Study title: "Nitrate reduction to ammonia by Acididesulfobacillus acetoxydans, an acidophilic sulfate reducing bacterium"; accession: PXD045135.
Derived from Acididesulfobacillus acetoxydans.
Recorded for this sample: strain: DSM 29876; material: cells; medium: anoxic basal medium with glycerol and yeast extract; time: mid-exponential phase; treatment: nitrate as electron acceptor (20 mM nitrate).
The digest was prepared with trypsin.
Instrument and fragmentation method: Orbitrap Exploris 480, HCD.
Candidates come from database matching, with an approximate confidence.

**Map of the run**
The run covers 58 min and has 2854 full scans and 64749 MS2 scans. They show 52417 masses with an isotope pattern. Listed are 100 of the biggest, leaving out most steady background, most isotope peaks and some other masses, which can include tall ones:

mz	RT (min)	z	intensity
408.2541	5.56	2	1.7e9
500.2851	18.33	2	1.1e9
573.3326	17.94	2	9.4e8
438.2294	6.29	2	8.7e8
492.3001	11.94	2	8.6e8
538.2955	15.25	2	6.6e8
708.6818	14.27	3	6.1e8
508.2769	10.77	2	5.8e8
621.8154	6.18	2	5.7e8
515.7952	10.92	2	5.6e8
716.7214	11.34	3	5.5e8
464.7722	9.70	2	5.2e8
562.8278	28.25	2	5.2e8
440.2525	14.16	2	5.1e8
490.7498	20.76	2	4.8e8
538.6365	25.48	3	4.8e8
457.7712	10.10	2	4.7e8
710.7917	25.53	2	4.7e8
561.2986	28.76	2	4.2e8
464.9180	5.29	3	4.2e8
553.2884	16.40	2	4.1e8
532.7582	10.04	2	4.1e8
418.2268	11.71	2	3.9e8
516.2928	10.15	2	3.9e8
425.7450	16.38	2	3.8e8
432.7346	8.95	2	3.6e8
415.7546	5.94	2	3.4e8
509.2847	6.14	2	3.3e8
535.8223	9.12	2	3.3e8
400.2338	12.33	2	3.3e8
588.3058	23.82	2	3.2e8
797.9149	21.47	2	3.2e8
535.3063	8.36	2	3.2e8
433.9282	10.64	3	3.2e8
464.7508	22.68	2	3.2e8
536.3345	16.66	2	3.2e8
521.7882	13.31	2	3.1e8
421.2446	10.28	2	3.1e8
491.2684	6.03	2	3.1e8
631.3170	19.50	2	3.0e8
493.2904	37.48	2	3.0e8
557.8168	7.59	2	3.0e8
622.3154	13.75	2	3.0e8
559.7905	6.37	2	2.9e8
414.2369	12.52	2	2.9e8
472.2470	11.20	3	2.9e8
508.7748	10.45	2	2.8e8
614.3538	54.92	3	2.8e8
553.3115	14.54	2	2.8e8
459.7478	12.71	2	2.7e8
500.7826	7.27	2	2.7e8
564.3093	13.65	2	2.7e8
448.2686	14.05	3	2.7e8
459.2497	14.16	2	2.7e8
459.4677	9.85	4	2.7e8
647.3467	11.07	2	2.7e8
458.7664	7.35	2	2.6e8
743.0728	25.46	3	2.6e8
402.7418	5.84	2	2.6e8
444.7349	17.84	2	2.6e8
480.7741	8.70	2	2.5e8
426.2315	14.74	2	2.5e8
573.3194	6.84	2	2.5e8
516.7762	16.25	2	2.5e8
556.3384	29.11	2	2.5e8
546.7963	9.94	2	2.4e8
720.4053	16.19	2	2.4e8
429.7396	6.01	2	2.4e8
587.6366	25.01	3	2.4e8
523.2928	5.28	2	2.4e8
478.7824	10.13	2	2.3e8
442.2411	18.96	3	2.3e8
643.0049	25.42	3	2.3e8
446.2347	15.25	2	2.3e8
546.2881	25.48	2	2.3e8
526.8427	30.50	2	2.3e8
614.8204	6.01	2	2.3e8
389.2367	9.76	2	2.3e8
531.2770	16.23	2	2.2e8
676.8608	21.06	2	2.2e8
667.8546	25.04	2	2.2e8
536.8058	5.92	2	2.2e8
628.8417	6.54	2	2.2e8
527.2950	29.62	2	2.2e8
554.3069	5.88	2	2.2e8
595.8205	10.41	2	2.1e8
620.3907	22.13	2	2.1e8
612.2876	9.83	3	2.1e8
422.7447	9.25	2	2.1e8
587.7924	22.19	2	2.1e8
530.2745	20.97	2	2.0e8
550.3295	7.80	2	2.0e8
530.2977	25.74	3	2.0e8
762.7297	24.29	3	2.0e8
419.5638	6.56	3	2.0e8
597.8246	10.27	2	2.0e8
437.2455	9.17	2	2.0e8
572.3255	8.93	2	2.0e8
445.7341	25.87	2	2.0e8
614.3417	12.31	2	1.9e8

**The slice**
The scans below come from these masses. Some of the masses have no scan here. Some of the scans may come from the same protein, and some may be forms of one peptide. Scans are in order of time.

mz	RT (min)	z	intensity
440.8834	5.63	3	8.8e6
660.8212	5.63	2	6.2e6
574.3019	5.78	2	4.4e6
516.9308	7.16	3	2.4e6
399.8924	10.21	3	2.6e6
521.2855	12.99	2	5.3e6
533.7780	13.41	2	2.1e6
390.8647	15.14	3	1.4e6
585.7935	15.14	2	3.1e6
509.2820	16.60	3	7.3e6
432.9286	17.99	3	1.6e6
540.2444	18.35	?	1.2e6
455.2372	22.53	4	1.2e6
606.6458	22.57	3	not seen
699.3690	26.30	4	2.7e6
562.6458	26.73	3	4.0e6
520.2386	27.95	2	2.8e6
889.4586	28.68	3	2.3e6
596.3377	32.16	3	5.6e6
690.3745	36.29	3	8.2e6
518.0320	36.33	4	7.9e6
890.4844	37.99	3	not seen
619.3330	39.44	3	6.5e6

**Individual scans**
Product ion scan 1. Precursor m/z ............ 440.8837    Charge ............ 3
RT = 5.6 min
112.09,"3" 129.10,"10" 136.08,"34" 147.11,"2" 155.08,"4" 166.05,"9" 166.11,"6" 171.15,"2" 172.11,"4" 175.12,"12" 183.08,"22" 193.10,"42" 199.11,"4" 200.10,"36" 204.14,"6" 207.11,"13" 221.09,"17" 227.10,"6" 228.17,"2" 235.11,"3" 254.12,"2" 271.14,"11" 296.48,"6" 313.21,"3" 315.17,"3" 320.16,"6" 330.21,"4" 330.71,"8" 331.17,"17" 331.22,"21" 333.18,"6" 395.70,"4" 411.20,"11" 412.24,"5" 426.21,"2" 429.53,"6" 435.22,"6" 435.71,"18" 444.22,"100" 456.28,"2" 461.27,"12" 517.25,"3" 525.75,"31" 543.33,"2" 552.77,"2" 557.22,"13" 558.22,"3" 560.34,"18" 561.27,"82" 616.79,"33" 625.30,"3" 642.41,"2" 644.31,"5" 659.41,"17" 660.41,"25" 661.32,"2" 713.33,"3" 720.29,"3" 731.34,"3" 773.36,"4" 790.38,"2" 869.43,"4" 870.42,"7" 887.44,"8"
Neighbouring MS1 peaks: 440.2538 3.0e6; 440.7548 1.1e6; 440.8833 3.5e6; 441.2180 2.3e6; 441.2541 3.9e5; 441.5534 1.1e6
Matches: {"AQAYPEGSADRR": 0.99}
From: GDP-mannose 4,6-dehydratase (gmd, A0A8S0WKS7)
Interpreted peaks: imm. R-NH3 at 112.09 | imm. Y at 136.08 | y2++ at 166.11 | a2 at 172.11 | y1 at 175.12 | b2-NH3 at 183.08 | int(PE-CO) at 199.11 | b2 at 200.10 | int(AY-CO) at 207.11 | int(PE) at 227.10 | int(AY) at 235.11 | b3-NH3 at 254.12 | b3 at 271.14 | y2-H2O at 313.21 | y6++ at 331.17 | y2 at 331.22 | y7++ at 395.70 | y8-H2O++ at 435.22 | y8-NH3++ at 435.71 | y8++ at 444.22 | y9++ at 525.75 | int(PEGSAD) at 557.22 | y11-NH3++ at 616.79 | y11++ at 625.30 | y6-NH3 at 644.31 | y7-NH3 at 773.36 | y7 at 790.38 | y8-H2O at 869.43 | y8-NH3 at 870.42 | y8 at 887.44
Another precursor seems to contribute: GYVVKEGK (2+, m/z 440.25): y1 at 147.11 | y2 at 204.14 | b2 at 221.09 | b3 at 320.16 | y3 at 333.18 | y4 at 461.27 | y5 at 560.34 | y6 at 659.41

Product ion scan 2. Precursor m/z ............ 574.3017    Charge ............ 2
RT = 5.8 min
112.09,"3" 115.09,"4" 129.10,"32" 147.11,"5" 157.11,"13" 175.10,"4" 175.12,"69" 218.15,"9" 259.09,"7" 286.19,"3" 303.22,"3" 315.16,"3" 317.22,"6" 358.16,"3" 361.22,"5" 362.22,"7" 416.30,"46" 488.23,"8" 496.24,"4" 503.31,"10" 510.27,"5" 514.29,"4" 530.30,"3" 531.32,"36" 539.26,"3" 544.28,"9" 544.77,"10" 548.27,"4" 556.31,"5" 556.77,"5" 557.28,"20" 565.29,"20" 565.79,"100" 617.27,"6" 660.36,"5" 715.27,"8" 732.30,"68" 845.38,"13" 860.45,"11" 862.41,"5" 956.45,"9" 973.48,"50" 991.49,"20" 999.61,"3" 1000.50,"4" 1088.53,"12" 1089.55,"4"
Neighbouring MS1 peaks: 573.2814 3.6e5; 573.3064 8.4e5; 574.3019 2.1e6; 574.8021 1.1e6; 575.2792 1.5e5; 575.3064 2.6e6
Matches: {"RMAEEDLKR": 0.99}
From: GDP-mannose 4,6-dehydratase (gmd, A0A8S0WKS7)
Interpreted peaks: imm. R-NH3 at 112.09 | y1-H2O at 157.11 | y1 at 175.12 | int(EE) at 259.09 | y2-NH3 at 286.19 | y2 at 303.22 | int(EDL) at 358.16 | y3 at 416.30 | b4 at 488.23 | y8++ at 496.24 | y4 at 531.32 | precursor-H2O++ at 565.29 | precursor-NH3++ at 565.79 | b5 at 617.27 | y5 at 660.36 | b6-NH3 at 715.27 | b6 at 732.30 | b7 at 845.38 | y7 at 860.45 | b8-NH3 at 956.45 | b8 at 973.48 | y8 at 991.49

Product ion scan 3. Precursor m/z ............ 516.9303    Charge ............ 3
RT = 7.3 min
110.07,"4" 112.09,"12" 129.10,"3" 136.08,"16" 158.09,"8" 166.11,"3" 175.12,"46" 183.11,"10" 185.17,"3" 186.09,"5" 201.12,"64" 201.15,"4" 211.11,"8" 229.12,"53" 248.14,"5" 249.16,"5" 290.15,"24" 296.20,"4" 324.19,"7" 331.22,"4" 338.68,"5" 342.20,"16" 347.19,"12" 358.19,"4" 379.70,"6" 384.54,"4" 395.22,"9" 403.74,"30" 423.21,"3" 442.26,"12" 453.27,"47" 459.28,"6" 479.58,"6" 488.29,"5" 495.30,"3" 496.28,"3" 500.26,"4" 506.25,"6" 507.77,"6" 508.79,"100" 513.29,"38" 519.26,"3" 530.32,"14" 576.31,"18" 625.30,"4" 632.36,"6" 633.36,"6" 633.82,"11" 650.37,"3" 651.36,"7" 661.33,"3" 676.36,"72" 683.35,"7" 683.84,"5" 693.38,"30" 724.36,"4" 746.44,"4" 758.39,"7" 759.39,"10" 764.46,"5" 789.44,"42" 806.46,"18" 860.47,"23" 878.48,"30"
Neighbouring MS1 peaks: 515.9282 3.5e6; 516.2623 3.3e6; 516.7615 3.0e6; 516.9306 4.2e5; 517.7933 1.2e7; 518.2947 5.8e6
Matches: not identified

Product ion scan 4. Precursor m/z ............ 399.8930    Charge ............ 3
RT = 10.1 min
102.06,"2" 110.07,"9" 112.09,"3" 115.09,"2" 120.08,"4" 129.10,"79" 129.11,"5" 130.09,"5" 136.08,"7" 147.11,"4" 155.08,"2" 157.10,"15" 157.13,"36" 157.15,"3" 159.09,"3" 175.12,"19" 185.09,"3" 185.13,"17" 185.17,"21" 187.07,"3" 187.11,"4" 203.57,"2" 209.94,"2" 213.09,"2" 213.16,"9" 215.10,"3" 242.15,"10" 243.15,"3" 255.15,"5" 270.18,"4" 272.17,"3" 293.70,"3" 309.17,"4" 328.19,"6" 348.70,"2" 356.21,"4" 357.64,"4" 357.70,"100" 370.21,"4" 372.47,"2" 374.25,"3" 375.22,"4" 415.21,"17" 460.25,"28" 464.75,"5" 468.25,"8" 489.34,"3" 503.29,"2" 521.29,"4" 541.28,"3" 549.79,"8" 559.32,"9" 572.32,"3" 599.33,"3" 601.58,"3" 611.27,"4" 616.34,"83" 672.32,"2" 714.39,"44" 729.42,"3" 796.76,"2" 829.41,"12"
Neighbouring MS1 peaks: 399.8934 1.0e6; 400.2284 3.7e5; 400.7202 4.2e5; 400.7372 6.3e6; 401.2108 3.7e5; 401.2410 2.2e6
Matches: {"GVLVDPGGEAKR": 0.99}
From: Beta-lactamase domain protein (DEACI_2376, A0A8S0W8B6)
Interpreted peaks: imm. E at 102.06 | imm. R-NH3 at 112.09 | a2 at 129.10 | imm. R at 129.11 | int(PG) at 155.08 | b2 at 157.10 | y1 at 175.12 | int(DP-CO) at 185.09 | int(VL-CO) at 185.17 | int(GE) at 187.07 | int(VD-CO) at 187.11 | int(DP) at 213.09 | int(VL) at 213.16 | int(VD) at 215.10 | y4-H2O++ at 243.15 | b3 at 270.18 | y6++ at 309.17 | y7++ at 357.70 | y3 at 374.25 | y8++ at 415.21 | y9++ at 464.75 | y10++ at 521.29 | y6-H2O at 599.33 | y7 at 714.39 | y8 at 829.41
Another precursor seems to contribute: ALGVSTPR (2+, m/z 400.74): b2 at 185.13 | b3 at 242.15 | y2 at 272.17 | y4 at 460.25 | y5 at 559.32 | y6 at 616.34

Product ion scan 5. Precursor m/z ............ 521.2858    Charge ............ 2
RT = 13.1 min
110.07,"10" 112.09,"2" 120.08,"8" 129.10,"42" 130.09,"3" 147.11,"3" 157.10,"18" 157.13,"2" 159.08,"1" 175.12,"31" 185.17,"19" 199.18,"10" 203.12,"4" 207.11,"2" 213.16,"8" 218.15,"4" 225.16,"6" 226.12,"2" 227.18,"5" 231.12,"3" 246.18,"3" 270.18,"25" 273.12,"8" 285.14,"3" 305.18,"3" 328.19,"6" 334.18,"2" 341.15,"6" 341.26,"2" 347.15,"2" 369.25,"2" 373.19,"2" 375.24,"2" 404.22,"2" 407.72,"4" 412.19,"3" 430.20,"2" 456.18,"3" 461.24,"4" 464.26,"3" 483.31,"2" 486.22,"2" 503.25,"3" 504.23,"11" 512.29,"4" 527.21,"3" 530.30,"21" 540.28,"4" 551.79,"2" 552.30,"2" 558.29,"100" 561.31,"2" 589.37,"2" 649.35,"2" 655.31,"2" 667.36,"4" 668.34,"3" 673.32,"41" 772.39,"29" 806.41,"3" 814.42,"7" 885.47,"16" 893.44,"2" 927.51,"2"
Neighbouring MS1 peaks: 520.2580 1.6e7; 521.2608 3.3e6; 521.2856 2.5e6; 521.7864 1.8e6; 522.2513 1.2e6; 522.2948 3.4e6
Compared with scan 4, the neutral mass is about 156.10 Da lighter. Recurring here: scan 4's b2 and b3. Shifted by that mass: that scan's y3 to 218.15 (y2 here), y7 to 558.29 (y6 here), y8 to 673.32 (y7 here).
Matches: {"GVLVDPGGEAK": 0.99}
From: Beta-lactamase domain protein (DEACI_2376, A0A8S0W8B6)
Interpreted peaks: a2 at 129.10 | y1-NH3 at 130.09 | y1 at 147.11 | b2 at 157.10 | int(VL-CO) at 185.17 | int(VL) at 213.16 | y2 at 218.15 | b3 at 270.18 | int(LVD) at 328.19 | int(PGGE) at 341.15 | a4 at 341.26 | b4 at 369.25 | y4 at 404.22 | int(PGGEA) at 412.19 | y5 at 461.24 | y6-H2O at 540.28 | y6 at 558.29 | y7-H2O at 655.31 | y7 at 673.32 | y8 at 772.39 | b9-H2O at 806.41 | y9 at 885.47
Another precursor seems to contribute: LLFHPQTGK (2+, m/z 520.80): b2 at 227.18 | y3 at 305.18 | y5 at 530.30 | y6 at 667.36 | y7 at 814.42 | y8 at 927.51

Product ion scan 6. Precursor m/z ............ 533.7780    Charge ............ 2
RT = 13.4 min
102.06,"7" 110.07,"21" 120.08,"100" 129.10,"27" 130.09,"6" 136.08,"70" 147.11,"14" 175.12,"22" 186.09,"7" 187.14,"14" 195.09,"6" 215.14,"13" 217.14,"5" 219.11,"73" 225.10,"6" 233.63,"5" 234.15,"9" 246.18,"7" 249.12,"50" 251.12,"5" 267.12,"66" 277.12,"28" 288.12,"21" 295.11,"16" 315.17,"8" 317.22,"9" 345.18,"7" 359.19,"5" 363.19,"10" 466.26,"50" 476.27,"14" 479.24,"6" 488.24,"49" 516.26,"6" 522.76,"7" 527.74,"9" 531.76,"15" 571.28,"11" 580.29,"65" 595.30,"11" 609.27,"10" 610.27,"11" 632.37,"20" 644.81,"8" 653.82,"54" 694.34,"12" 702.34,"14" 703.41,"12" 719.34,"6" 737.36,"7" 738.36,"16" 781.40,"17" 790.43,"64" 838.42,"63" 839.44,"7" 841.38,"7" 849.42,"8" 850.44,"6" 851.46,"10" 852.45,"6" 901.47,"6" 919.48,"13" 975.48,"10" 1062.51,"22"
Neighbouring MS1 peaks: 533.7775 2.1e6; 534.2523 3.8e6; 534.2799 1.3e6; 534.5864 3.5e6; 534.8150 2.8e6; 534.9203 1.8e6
Matches: {"FESAGVIESK": 0.99}
From: Global transcriptional regulator CodY (codY, A0A8S0XCK3)
Interpreted peaks: imm. E at 102.06 | imm. F at 120.08 | y1-H2O at 129.10 | y1-NH3 at 130.09 | y1 at 147.11 | y2 at 234.15 | a2 at 249.12 | b2 at 277.12 | int(ESA) at 288.12 | int(SAGV) at 315.17 | y3-H2O at 345.18 | y3 at 363.19 | y4 at 476.27 | y6 at 632.37 | y7 at 703.41 | y8 at 790.43 | y9-H2O at 901.47 | y9 at 919.48

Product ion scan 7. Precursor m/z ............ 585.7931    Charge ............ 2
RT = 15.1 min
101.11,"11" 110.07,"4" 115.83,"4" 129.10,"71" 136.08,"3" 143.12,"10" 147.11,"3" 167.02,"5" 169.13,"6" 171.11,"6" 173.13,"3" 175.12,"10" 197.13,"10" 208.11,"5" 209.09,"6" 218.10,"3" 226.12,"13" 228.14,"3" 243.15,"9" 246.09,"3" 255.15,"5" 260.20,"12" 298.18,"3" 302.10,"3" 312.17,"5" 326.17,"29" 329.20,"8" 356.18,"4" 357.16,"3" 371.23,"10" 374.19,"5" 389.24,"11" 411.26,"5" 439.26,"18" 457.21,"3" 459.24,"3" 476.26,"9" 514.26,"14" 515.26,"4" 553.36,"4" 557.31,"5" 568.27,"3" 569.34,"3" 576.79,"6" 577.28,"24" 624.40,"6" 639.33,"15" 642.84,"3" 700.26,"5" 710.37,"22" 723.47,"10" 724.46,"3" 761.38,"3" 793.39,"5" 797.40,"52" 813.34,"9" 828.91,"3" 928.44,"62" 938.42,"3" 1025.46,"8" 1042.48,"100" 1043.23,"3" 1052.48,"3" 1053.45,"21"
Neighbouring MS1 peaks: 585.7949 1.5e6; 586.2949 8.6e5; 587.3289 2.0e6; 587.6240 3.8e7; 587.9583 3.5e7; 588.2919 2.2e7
Matches: {"KNMSAYFGPR": 0.99}
From: Beta-lactamase domain protein (DEACI_2376, A0A8S0W8B6)
Interpreted peaks: a1 at 101.11 | imm. Y at 136.08 | y1 at 175.12 | int(NM-CO) at 218.10 | b2-NH3 at 226.12 | b2 at 243.15 | int(NM) at 246.09 | y2-NH3 at 255.15 | y3-NH3 at 312.17 | y3 at 329.20 | b3-H2O at 356.18 | b3-NH3 at 357.16 | b3 at 374.19 | y4-NH3 at 459.24 | y4 at 476.26 | precursor-H2O++ at 576.79 | precursor-NH3++ at 577.28 | y5 at 639.33 | y6 at 710.37 | y7 at 797.40 | y8 at 928.44 | y9-NH3 at 1025.46 | y9 at 1042.48

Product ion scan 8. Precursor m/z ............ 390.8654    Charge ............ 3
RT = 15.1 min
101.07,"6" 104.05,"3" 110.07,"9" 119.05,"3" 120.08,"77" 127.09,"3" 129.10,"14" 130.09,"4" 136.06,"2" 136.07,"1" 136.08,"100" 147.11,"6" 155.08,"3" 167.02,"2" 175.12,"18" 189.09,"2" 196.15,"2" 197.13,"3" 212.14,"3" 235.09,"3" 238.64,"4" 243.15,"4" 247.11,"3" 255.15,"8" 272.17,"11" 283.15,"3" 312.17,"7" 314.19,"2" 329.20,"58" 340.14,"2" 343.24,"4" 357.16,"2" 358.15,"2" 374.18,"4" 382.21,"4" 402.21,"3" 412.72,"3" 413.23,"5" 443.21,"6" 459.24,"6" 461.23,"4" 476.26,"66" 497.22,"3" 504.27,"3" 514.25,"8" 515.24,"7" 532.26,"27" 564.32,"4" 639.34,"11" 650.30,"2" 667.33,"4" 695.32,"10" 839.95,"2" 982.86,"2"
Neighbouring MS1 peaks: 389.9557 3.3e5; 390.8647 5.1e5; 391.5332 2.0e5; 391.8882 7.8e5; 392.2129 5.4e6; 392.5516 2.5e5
Same neutral mass as scan 7, at another charge and at about the same time. Shared peaks include that scan's b2, b3, y1, y3, y4 and y5.
Matches: {"KNMSAYFGPR": 0.99}
From: Beta-lactamase domain protein (DEACI_2376, A0A8S0W8B6)
Interpreted peaks: imm. M at 104.05 | imm. F at 120.08 | int(GP-CO) at 127.09 | imm. Y at 136.08 | int(GP) at 155.08 | y1 at 175.12 | y4++ at 238.64 | b2 at 243.15 | y2-NH3 at 255.15 | y2 at 272.17 | y3-NH3 at 312.17 | y3 at 329.20 | b3-NH3 at 357.16 | b3 at 374.18 | b4-H2O at 443.21 | y4-NH3 at 459.24 | b4 at 461.23 | y4 at 476.26 | a5 at 504.27 | b5-H2O at 514.25 | b5-NH3 at 515.24 | b5 at 532.26 | y5 at 639.34 | a6 at 667.33 | b6 at 695.32

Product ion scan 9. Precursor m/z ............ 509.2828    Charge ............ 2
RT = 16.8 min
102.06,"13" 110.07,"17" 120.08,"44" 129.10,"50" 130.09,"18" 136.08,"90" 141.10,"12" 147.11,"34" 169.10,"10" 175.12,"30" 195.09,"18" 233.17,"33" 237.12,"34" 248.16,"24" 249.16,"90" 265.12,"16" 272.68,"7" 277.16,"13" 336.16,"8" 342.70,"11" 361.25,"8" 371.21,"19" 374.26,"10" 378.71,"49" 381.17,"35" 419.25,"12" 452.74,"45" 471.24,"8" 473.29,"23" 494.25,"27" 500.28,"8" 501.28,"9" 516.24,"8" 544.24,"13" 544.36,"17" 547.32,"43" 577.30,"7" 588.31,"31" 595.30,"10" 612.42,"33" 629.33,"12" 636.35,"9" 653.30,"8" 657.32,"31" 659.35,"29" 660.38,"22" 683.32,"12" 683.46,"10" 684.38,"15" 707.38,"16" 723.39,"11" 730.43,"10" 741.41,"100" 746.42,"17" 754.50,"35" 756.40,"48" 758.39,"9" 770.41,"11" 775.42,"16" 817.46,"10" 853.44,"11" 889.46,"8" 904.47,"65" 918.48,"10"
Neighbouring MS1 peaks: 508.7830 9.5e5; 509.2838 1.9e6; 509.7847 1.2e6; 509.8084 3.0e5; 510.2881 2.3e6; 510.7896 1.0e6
Matches: {"LYGHWITK": 0.99}
From: GDP-mannose 4,6-dehydratase (gmd, A0A8S0WKS7)
Interpreted peaks: imm. H at 110.07 | y1-H2O at 129.10 | y1-NH3 at 130.09 | imm. Y at 136.08 | y1 at 147.11 | int(GH) at 195.09 | y2 at 248.16 | a2 at 249.16 | b2 at 277.16 | y5++ at 342.70 | y3 at 361.25 | y6++ at 371.21 | int(GHW) at 381.17 | y7++ at 452.74 | b4 at 471.24 | int(GHWI) at 494.25 | precursor-H2O++ at 500.28 | int(YGHW) at 544.24 | a5 at 629.33 | b5 at 657.32 | y5 at 684.38 | y6 at 741.41 | b6 at 770.41 | b7-H2O at 853.44 | y7 at 904.47
Another precursor seems to contribute: FIPADGGIAR (2+, m/z 508.78): y1 at 175.12 | y5 at 473.29 | y6 at 588.31 | y7 at 659.35 | y8 at 756.40

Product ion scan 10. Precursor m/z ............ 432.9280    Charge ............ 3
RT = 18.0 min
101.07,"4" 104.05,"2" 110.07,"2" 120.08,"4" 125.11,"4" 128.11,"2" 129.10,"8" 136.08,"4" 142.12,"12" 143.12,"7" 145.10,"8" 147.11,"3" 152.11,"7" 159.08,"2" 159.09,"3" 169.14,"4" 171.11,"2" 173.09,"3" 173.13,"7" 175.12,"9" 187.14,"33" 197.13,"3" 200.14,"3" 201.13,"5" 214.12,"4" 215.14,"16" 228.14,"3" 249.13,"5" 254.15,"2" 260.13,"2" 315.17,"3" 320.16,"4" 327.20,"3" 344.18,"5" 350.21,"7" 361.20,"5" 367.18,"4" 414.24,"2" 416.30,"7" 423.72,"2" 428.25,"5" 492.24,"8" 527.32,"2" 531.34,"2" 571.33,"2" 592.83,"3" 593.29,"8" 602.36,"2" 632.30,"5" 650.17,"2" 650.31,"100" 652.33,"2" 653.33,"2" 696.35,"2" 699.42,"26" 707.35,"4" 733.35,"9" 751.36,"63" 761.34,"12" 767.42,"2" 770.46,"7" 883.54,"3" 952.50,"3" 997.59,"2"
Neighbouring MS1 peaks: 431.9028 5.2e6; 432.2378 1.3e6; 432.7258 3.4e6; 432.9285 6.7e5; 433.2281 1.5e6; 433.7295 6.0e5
Matches: {"VTVNLAPADLRK": 0.99}
From: Competence protein ComM (DEACI_3345, A0A8S0XCN3)
Interpreted peaks: y1-H2O at 129.10 | y1 at 147.11 | a2 at 173.13 | y3-NH3++ at 200.14 | b2 at 201.13 | y6++ at 350.21 | b4 at 414.24 | y3 at 416.30 | b5 at 527.32 | y4 at 531.34 | y5 at 602.36 | y6 at 699.42 | y7 at 770.46 | y8 at 883.54 | y9 at 997.59
Another precursor seems to contribute: LTGTMWR (2+, m/z 432.73): y1 at 175.12 | b2 at 215.14 | y2 at 361.20 | y3 at 492.24 | y4 at 593.29 | y5 at 650.31 | y6 at 751.36

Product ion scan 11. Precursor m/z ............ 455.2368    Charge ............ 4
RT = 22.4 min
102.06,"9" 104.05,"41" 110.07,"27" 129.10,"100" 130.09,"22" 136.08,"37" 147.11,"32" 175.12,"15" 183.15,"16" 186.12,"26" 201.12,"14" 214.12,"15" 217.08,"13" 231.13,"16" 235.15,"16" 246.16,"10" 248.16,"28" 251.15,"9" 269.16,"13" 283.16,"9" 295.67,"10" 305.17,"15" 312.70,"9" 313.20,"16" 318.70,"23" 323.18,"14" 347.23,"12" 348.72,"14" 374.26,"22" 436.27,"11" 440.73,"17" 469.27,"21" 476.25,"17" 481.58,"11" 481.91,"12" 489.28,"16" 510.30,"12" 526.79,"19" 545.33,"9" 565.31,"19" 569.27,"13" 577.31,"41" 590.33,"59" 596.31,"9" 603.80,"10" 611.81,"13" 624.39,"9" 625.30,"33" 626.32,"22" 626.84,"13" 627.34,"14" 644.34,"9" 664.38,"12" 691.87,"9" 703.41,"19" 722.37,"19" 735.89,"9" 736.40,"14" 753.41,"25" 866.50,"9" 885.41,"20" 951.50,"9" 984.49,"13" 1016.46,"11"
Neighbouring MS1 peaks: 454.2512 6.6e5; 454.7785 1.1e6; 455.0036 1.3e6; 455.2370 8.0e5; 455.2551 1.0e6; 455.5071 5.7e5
Matches: {"VYIHVADADMLTDARK": 0.90}
From: Beta-lactamase domain protein (DEACI_2376, A0A8S0W8B6)
Interpreted peaks: imm. M at 104.05 | imm. H at 110.07 | y1-H2O at 129.10 | y1-NH3 at 130.09 | imm. Y at 136.08 | y1 at 147.11 | a2 at 235.15 | y5++ at 295.67 | y3 at 374.26 | y4 at 489.28 | y5 at 590.33 | y11++ at 603.80 | y6 at 703.41 | b9 at 984.49
Another precursor seems to contribute: GKHIEVTDALKDYVTK (4+, m/z 455.00): b2 at 186.12 | y2 at 248.16 | b3 at 323.18 | y3 at 347.23 | b4 at 436.27 | y4 at 510.30 | b5 at 565.31 | b6 at 664.38 | y6 at 753.41 | b9 at 951.50

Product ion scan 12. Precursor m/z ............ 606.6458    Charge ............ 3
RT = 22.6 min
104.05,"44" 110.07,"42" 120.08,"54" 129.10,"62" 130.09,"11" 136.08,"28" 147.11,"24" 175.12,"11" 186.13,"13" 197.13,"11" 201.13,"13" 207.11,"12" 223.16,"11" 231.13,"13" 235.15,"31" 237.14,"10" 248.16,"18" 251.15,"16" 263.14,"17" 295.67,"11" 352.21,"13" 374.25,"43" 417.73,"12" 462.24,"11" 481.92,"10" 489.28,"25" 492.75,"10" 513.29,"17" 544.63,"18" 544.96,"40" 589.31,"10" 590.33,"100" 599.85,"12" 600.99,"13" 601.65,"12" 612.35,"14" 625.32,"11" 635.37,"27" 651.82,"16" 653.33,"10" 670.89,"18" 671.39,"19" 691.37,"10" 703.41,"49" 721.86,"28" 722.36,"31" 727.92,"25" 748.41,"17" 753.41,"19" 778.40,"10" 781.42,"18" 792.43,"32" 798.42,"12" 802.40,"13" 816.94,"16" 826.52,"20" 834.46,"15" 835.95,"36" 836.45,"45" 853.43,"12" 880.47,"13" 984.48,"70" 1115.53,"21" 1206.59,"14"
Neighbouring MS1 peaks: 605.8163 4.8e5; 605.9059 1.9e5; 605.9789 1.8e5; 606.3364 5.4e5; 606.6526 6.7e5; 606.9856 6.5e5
The same neutral mass as scan 11, in a different charge state and at about the same time. Shared peaks include that scan's b9, y1, y3, y4, y5, y5++ and y6.
Matches: {"VYIHVADADMLTDARK": 0.90}
From: Beta-lactamase domain protein (DEACI_2376, A0A8S0W8B6)
Interpreted peaks: imm. M at 104.05 | imm. H at 110.07 | y1-H2O at 129.10 | y1-NH3 at 130.09 | imm. Y at 136.08 | y1 at 147.11 | int(IH-CO) at 223.16 | a2 at 235.15 | int(HV) at 237.14 | int(IH) at 251.15 | b2 at 263.14 | y5++ at 295.67 | y6++ at 352.21 | y3 at 374.25 | y7++ at 417.73 | y4 at 489.28 | b9++ at 492.75 | b4 at 513.29 | y5 at 590.33 | b5 at 612.35 | y12++ at 653.33 | y6 at 703.41 | y13++ at 721.86 | y13++ M+1 at 722.36 | y14++ at 778.40 | b7 at 798.42 | y7 at 834.46 | b9 at 984.48 | b10 at 1115.53 | y11 at 1206.59

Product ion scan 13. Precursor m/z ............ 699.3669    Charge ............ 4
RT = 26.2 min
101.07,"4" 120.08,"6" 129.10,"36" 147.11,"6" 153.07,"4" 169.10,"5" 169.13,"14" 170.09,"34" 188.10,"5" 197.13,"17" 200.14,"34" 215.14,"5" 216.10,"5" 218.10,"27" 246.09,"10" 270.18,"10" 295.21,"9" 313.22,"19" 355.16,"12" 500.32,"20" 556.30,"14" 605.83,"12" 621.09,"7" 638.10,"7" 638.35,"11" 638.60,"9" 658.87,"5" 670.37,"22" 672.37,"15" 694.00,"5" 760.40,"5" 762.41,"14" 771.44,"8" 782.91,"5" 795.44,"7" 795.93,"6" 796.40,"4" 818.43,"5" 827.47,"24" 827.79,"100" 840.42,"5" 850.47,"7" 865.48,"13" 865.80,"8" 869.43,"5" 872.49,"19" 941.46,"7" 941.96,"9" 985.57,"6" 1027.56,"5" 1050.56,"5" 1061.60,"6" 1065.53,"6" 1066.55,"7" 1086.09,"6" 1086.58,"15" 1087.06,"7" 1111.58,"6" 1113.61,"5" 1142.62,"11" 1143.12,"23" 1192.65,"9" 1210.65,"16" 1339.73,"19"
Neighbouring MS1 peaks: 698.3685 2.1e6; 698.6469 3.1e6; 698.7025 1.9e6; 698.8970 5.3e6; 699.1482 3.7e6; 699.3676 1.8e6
Matches: {"NMPAAEKPFLEQVPEQITVGDPQKK": 0.90}
From: Glycolate oxidase iron-sulfur subunit (DEACI_0107, A0A8S0WKM8)
Interpreted peaks: imm. Q at 101.07 | imm. F at 120.08 | y1-H2O at 129.10 | y1 at 147.11 | a2 at 218.10 | b2 at 246.09 | int(PEQ) at 355.16 | y4 at 500.32 | y23++++ at 638.10 | y23++++ M+1 at 638.35 | y23++++ M+2 at 638.60 | y12++ at 670.37 | y6 at 672.37 | y7 at 771.44 | y23+++ at 850.47 | y8 at 872.49 | y9 at 985.57 | y12 at 1339.73

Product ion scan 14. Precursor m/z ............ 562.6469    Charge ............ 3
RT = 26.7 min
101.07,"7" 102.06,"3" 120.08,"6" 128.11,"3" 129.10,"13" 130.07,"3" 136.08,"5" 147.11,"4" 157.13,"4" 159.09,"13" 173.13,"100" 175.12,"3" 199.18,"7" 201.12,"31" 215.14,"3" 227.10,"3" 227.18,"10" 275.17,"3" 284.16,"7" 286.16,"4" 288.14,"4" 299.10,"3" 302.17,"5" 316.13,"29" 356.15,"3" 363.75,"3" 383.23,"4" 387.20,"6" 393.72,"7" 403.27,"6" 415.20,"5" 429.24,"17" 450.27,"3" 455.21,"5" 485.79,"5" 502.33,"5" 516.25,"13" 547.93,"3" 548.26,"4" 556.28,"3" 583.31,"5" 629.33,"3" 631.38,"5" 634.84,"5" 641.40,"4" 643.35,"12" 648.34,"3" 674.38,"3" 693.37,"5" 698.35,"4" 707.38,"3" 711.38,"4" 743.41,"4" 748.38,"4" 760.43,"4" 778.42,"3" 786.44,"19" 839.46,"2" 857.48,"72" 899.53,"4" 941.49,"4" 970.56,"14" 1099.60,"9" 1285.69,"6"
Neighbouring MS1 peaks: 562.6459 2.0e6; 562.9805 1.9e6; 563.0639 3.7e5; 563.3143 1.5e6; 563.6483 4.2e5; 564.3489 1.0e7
Matches: {"TVTVWEIPEEVKQK": 0.99}
From: 4Fe-4S ferredoxin, iron-sulfur binding domain protein (DEACI_1576, A0A8S0VWI9)
Interpreted peaks: imm. Q at 101.07 | imm. E at 102.06 | y1-H2O at 129.10 | y1 at 147.11 | imm. W at 159.09 | a2 at 173.13 | b2 at 201.12 | int(PE) at 227.10 | y2 at 275.17 | b3-H2O at 284.16 | int(VW) at 286.16 | int(WE-CO) at 288.14 | b3 at 302.17 | int(WE) at 316.13 | int(PEE) at 356.15 | b4-H2O at 383.23 | int(TVW) at 387.20 | y3 at 403.27 | int(VWE) at 415.20 | y7++ at 429.24 | int(PEEV) at 455.21 | y8++ at 485.79 | y4 at 502.33 | int(TVWE) at 516.25 | int(PEEVK) at 583.31 | y5 at 631.38 | y10-NH3++ at 634.84 | y10++ at 643.35 | b6-H2O at 698.35 | int(PEEVKQ) at 711.38 | y12++ at 743.41 | y6 at 760.43 | y7-H2O at 839.46 | y7 at 857.48 | y8 at 970.56 | y9 at 1099.60 | y10 at 1285.69

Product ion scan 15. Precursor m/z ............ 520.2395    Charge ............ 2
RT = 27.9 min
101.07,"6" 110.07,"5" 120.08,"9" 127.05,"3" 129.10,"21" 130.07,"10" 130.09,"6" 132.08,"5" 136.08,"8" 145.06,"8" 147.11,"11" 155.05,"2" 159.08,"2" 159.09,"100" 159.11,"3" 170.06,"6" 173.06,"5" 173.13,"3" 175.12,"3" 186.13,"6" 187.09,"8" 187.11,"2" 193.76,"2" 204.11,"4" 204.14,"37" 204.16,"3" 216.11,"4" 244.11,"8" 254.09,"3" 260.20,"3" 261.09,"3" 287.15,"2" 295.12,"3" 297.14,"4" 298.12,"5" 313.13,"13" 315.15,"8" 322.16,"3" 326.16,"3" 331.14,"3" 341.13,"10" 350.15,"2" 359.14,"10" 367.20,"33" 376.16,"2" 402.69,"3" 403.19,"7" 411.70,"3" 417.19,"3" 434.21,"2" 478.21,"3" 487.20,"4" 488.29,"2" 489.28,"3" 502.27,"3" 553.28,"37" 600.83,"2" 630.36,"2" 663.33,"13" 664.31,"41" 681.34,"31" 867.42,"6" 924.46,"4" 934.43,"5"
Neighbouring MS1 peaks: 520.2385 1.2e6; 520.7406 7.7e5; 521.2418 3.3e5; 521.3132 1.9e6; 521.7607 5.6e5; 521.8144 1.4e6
Matches: {"DGWQWYGK": 0.99}
From: 4Fe-4S ferredoxin, iron-sulfur binding domain protein (DEACI_1576, A0A8S0VWI9)
Interpreted peaks: imm. Q at 101.07 | y1-H2O at 129.10 | y1-NH3 at 130.09 | imm. Y at 136.08 | a2 at 145.06 | y1 at 147.11 | b2-H2O at 155.05 | imm. W at 159.09 | b2 at 173.06 | y2-H2O at 186.13 | y2-NH3 at 187.11 | y2 at 204.14 | int(GW-CO) at 216.11 | int(GW) at 244.11 | int(WQ-CO) at 287.15 | int(WQ) at 315.15 | int(WY-CO) at 322.16 | a3 at 331.14 | b3-H2O at 341.13 | int(WY) at 350.15 | b3 at 359.14 | y3 at 367.20 | y6++ at 434.21 | int(QWY) at 478.21 | b4 at 487.20 | y4 at 553.28 | y5-NH3 at 664.31 | y5 at 681.34 | y6 at 867.42

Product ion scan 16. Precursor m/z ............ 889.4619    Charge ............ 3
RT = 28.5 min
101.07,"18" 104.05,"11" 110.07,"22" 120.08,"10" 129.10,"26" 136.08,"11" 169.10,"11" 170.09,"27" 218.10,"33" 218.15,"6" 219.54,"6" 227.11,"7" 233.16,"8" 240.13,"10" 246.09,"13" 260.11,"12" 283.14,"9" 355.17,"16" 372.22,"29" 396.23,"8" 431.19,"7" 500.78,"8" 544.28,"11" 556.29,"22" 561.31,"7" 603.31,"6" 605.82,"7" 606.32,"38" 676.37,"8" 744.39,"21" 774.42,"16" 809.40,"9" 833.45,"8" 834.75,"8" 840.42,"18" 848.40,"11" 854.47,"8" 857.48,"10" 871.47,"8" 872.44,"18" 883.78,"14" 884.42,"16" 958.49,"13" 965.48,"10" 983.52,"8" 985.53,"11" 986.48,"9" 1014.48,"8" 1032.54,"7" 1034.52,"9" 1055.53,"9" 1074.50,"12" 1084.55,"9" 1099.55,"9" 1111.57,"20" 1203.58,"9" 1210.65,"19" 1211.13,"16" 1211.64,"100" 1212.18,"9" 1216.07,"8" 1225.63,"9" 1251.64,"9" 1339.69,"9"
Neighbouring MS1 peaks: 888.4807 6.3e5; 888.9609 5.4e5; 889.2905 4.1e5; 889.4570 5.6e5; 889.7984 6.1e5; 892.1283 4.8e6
Against scan 13, the neutral mass is about 128.07 Da lighter. Shared peaks include that scan's b2. Moved by the same mass, divided by the ion's charge: scan 13's y9 to 857.48 (y8 here), y12 to 1211.64 (y11 here), y12++ to 606.32 (y11++ here).
Matches: {"NMPAAEKPFLEQVPEQITVGDPQK": 0.90}
From: Glycolate oxidase iron-sulfur subunit (DEACI_0107, A0A8S0WKM8)
Interpreted peaks: imm. Q at 101.07 | imm. M at 104.05 | imm. F at 120.08 | y1-H2O at 129.10 | a2 at 218.10 | int(PAA) at 240.13 | b2 at 246.09 | int(PEQ) at 355.17 | y3 at 372.22 | y5 at 544.28 | y11++ at 606.32 | y7 at 744.39 | y8 at 857.48 | precursor-NH3+++ at 883.78 | a9 at 958.49 | y9 at 985.53 | b9 at 986.48 | b10 at 1099.55 | y22++ at 1211.13 | y11 at 1211.64 | b23-H2O++ at 1251.64

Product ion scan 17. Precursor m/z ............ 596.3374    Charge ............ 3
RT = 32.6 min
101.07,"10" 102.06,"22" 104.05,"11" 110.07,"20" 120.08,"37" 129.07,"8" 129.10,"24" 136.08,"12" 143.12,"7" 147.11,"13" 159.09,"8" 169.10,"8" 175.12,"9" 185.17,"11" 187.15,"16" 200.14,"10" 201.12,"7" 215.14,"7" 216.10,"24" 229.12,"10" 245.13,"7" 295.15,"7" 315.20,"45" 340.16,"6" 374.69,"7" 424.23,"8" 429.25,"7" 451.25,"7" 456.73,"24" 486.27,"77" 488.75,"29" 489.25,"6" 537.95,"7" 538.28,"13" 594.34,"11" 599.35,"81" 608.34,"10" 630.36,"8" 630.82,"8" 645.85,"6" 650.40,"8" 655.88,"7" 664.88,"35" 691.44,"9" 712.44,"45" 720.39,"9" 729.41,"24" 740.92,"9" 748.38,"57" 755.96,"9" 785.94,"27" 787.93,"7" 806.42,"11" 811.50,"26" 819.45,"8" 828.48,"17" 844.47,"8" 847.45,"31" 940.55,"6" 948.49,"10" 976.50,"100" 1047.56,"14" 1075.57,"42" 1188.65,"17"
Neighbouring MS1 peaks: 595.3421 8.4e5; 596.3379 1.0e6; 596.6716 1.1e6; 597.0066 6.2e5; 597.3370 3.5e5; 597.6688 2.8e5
Matches: {"FFRPAEVEVLLGNPAK": 0.99}
From: GDP-mannose 4,6-dehydratase (gmd, A0A8S0WKS7)
Interpreted peaks: imm. E at 102.06 | imm. F at 120.08 | y1-H2O at 129.10 | y1 at 147.11 | int(PA) at 169.10 | y2-H2O at 200.14 | y2-NH3 at 201.12 | int(EV) at 229.12 | b2 at 295.15 | y3 at 315.20 | b6++ at 374.69 | b7++ at 424.23 | y4 at 429.25 | b3 at 451.25 | y5 at 486.27 | b8++ at 488.75 | b9++ at 538.28 | y6 at 599.35 | y7 at 712.44 | a6 at 720.39 | b6 at 748.38 | y8 at 811.50 | a7 at 819.45 | b7 at 847.45 | y9 at 940.55 | a8 at 948.49 | b8 at 976.50 | b9 at 1075.57 | b10 at 1188.65

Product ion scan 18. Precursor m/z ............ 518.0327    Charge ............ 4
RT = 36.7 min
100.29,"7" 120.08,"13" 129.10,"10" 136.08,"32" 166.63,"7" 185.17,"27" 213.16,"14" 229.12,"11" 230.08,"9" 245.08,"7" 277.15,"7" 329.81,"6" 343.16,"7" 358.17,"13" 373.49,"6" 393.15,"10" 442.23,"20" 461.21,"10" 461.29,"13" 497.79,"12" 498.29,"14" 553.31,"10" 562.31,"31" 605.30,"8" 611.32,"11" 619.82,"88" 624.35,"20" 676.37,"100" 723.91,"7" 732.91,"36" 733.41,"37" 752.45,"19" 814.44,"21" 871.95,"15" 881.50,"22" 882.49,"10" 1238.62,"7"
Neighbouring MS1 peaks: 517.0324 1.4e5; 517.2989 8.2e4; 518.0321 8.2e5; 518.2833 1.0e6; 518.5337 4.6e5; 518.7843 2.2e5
Matches: {"VLNDYLLDELEKYTKRG": 0.99}
From: Global transcriptional regulator CodY (codY, A0A8S0XCK3)
Interpreted peaks: imm. Y at 136.08 | a2 at 185.17 | b2 at 213.16 | int(LD) at 229.12 | int(ND) at 230.08 | int(DE) at 245.08 | int(LND) at 343.16 | int(LDE) at 358.17 | int(NDY) at 393.15 | b4 at 442.23 | y4 at 461.29 | y8++ at 497.79 | y8++ M+1 at 498.29 | y9-H2O++ at 553.31 | y9++ at 562.31 | b5 at 605.30 | y10-NH3++ at 611.32 | y10++ at 619.82 | y5 at 624.35 | y11++ at 676.37 | y12-H2O++ at 723.91 | y12++ at 732.91 | y12++ M+1 at 733.41 | y6 at 752.45 | y13++ at 814.44 | y14++ at 871.95 | y7 at 881.50

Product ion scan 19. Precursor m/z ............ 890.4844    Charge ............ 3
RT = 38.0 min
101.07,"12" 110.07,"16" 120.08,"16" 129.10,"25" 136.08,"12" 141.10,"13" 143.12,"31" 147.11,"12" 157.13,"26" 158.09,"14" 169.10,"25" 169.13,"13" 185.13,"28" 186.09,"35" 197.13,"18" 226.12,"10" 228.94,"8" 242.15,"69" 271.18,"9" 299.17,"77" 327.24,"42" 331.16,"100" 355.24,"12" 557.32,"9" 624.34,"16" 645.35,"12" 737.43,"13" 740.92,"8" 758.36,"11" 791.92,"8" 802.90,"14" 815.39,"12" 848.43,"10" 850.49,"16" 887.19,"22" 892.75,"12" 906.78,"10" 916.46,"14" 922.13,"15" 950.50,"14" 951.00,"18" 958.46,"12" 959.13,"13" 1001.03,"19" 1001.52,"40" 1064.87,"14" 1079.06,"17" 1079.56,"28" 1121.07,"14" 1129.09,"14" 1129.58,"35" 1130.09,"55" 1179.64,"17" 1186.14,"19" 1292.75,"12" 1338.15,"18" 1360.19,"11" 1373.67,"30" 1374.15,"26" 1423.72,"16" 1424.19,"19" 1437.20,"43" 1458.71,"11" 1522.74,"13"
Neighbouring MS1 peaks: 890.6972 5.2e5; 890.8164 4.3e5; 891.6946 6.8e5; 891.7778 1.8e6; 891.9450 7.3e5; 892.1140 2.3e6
Matches: {"NALITGVTGQDGSYLSELLLEKGYK": 0.90}
From: GDP-mannose 4,6-dehydratase (gmd, A0A8S0WKS7)
Interpreted peaks: imm. Q at 101.07 | y1-H2O at 129.10 | imm. Y at 136.08 | y1 at 147.11 | a2 at 158.09 | b2 at 186.09 | a3 at 271.18 | b3 at 299.17 | y5 at 624.34 | y6 at 737.43 | y14-NH3++ at 791.92 | y7 at 850.49 | y17++ at 950.50 | y17++ M+1 at 951.00 | y18++ at 1001.03 | y18++ M+1 at 1001.52 | y20++ at 1079.06 | y20++ M+1 at 1079.56 | y21-NH3++ at 1121.07 | y21++ at 1129.58 | y21++ M+1 at 1130.09 | y10 at 1179.64 | y22++ at 1186.14 | y11 at 1292.75

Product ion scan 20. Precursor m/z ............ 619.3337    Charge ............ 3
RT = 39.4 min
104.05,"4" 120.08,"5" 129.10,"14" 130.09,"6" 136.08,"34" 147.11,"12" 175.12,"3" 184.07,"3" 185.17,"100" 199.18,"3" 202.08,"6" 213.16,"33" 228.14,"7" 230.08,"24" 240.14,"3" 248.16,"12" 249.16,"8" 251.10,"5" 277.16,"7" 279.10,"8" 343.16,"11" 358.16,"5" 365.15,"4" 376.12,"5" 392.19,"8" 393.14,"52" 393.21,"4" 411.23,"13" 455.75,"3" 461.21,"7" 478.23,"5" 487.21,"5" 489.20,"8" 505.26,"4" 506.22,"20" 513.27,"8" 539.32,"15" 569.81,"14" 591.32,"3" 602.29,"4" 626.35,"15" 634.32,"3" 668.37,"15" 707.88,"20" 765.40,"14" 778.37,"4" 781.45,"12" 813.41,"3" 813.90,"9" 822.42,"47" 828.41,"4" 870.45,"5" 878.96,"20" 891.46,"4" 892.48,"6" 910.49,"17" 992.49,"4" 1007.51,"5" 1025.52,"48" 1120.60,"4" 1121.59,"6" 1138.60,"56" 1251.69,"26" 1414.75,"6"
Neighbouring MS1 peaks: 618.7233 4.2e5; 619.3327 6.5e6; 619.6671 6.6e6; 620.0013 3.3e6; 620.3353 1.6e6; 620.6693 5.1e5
Against scan 18, the neutral mass is about 213.12 Da lighter. The peaks in common include scan 18's b2. Moved by the same mass, divided by the ion's charge: that scan's y4 to 248.16 (y2 here), y5 to 411.23 (y3 here), y6 to 539.32 (y4 here), y7 to 668.37 (y5 here), y9++ to 455.75 (y7++ here).
Matches: {"VLNDYLLDELEKYTK": 0.99}
From: Global transcriptional regulator CodY (codY, A0A8S0XCK3)
Interpreted peaks: y1-H2O at 129.10 | y1-NH3 at 130.09 | imm. Y at 136.08 | y1 at 147.11 | a2 at 185.17 | int(ND-CO) at 202.08 | b2 at 213.16 | int(LN) at 228.14 | int(ND) at 230.08 | y2 at 248.16 | int(YL-CO) at 249.16 | int(DY-CO) at 251.10 | int(YL) at 277.16 | int(DY) at 279.10 | int(LND) at 343.16 | int(LDE) at 358.16 | int(DYL) at 392.19 | int(NDY) at 393.14 | y3 at 411.23 | y7++ at 455.75 | int(DELE) at 487.21 | int(DYLL) at 505.26 | int(LNDY) at 506.22 | y8++ at 513.27 | y4 at 539.32 | y9++ at 569.81 | y10++ at 626.35 | y5 at 668.37 | y11++ at 707.88 | y12++ at 765.40 | y6 at 781.45 | y13-H2O++ at 813.41 | y13-NH3++ at 813.90 | y13++ at 822.42 | y14-NH3++ at 870.45 | y14++ at 878.96 | y7-H2O at 892.48 | y7 at 910.49 | y8-H2O at 1007.51 | y8 at 1025.52 | y9-H2O at 1120.60 | y9-NH3 at 1121.59 | y9 at 1138.60 | y10 at 1251.69 | y11 at 1414.75

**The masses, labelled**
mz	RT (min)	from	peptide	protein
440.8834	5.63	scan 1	AQAYPEGSADRR	gmd
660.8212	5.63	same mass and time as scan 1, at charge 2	AQAYPEGSADRR	gmd
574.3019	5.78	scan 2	RMAEEDLKR	gmd
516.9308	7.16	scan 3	unassigned	-
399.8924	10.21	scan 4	GVLVDPGGEAKR	Beta-lactamase domain protein (A0A8S0W8B6)
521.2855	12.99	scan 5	GVLVDPGGEAK	Beta-lactamase domain protein (A0A8S0W8B6)
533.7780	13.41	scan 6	FESAGVIESK	codY
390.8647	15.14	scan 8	KNMSAYFGPR	Beta-lactamase domain protein (A0A8S0W8B6)
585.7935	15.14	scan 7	KNMSAYFGPR	Beta-lactamase domain protein (A0A8S0W8B6)
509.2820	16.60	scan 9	LYGHWITK	gmd
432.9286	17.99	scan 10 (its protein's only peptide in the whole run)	VTVNLAPADLRK	Competence protein ComM (A0A8S0XCN3) (rests on one peptide)
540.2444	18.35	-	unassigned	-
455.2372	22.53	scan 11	VYIHVADADMLTDARK	Beta-lactamase domain protein (A0A8S0W8B6)
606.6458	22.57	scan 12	VYIHVADADMLTDARK	Beta-lactamase domain protein (A0A8S0W8B6)
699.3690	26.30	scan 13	NMPAAEKPFLEQVPEQITVGDPQKK	Glycolate oxidase iron-sulfur subunit (A0A8S0WKM8)
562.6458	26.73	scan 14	TVTVWEIPEEVKQK	4Fe-4S ferredoxin, iron-sulfur binding domain protein (A0A8S0VWI9)
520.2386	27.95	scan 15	DGWQWYGK	4Fe-4S ferredoxin, iron-sulfur binding domain protein (A0A8S0VWI9)
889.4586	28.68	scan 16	NMPAAEKPFLEQVPEQITVGDPQK	Glycolate oxidase iron-sulfur subunit (A0A8S0WKM8)
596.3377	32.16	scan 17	FFRPAEVEVLLGNPAK	gmd
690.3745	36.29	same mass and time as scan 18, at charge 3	VLNDYLLDELEKYTKRG	codY
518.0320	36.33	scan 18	VLNDYLLDELEKYTKRG	codY
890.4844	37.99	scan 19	NALITGVTGQDGSYLSELLLEKGYK	gmd
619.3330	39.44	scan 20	VLNDYLLDELEKYTK	codY

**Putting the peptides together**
- Scans 1, 2, 9, 17 and 19: 5 peptides of GDP-mannose 4,6-dehydratase (gmd, A0A8S0WKS7). These scans cover residues 3-27, 152-159, 291-306, 325-333 and 367-378 of its 392 residues.
- Scans 4, 5, 7, 8, 11 and 12: 4 peptides of Beta-lactamase domain protein (DEACI_2376, A0A8S0W8B6). These scans cover residues 25-36 and 75-99 of its 204 residues.
- Scans 6, 18 and 20: 3 peptides of Global transcriptional regulator CodY (codY, A0A8S0XCK3). These scans cover residues 226-235 and 246-262 of its 262 residues.
- Scans 13 and 16: 2 peptides of Glycolate oxidase iron-sulfur subunit (DEACI_0107, A0A8S0WKM8). These scans cover residues 147-171 of its 415 residues.
- Scans 14 and 15: 2 peptides of 4Fe-4S ferredoxin, iron-sulfur binding domain protein (DEACI_1576, A0A8S0VWI9). These scans cover residues 156-177 of its 206 residues.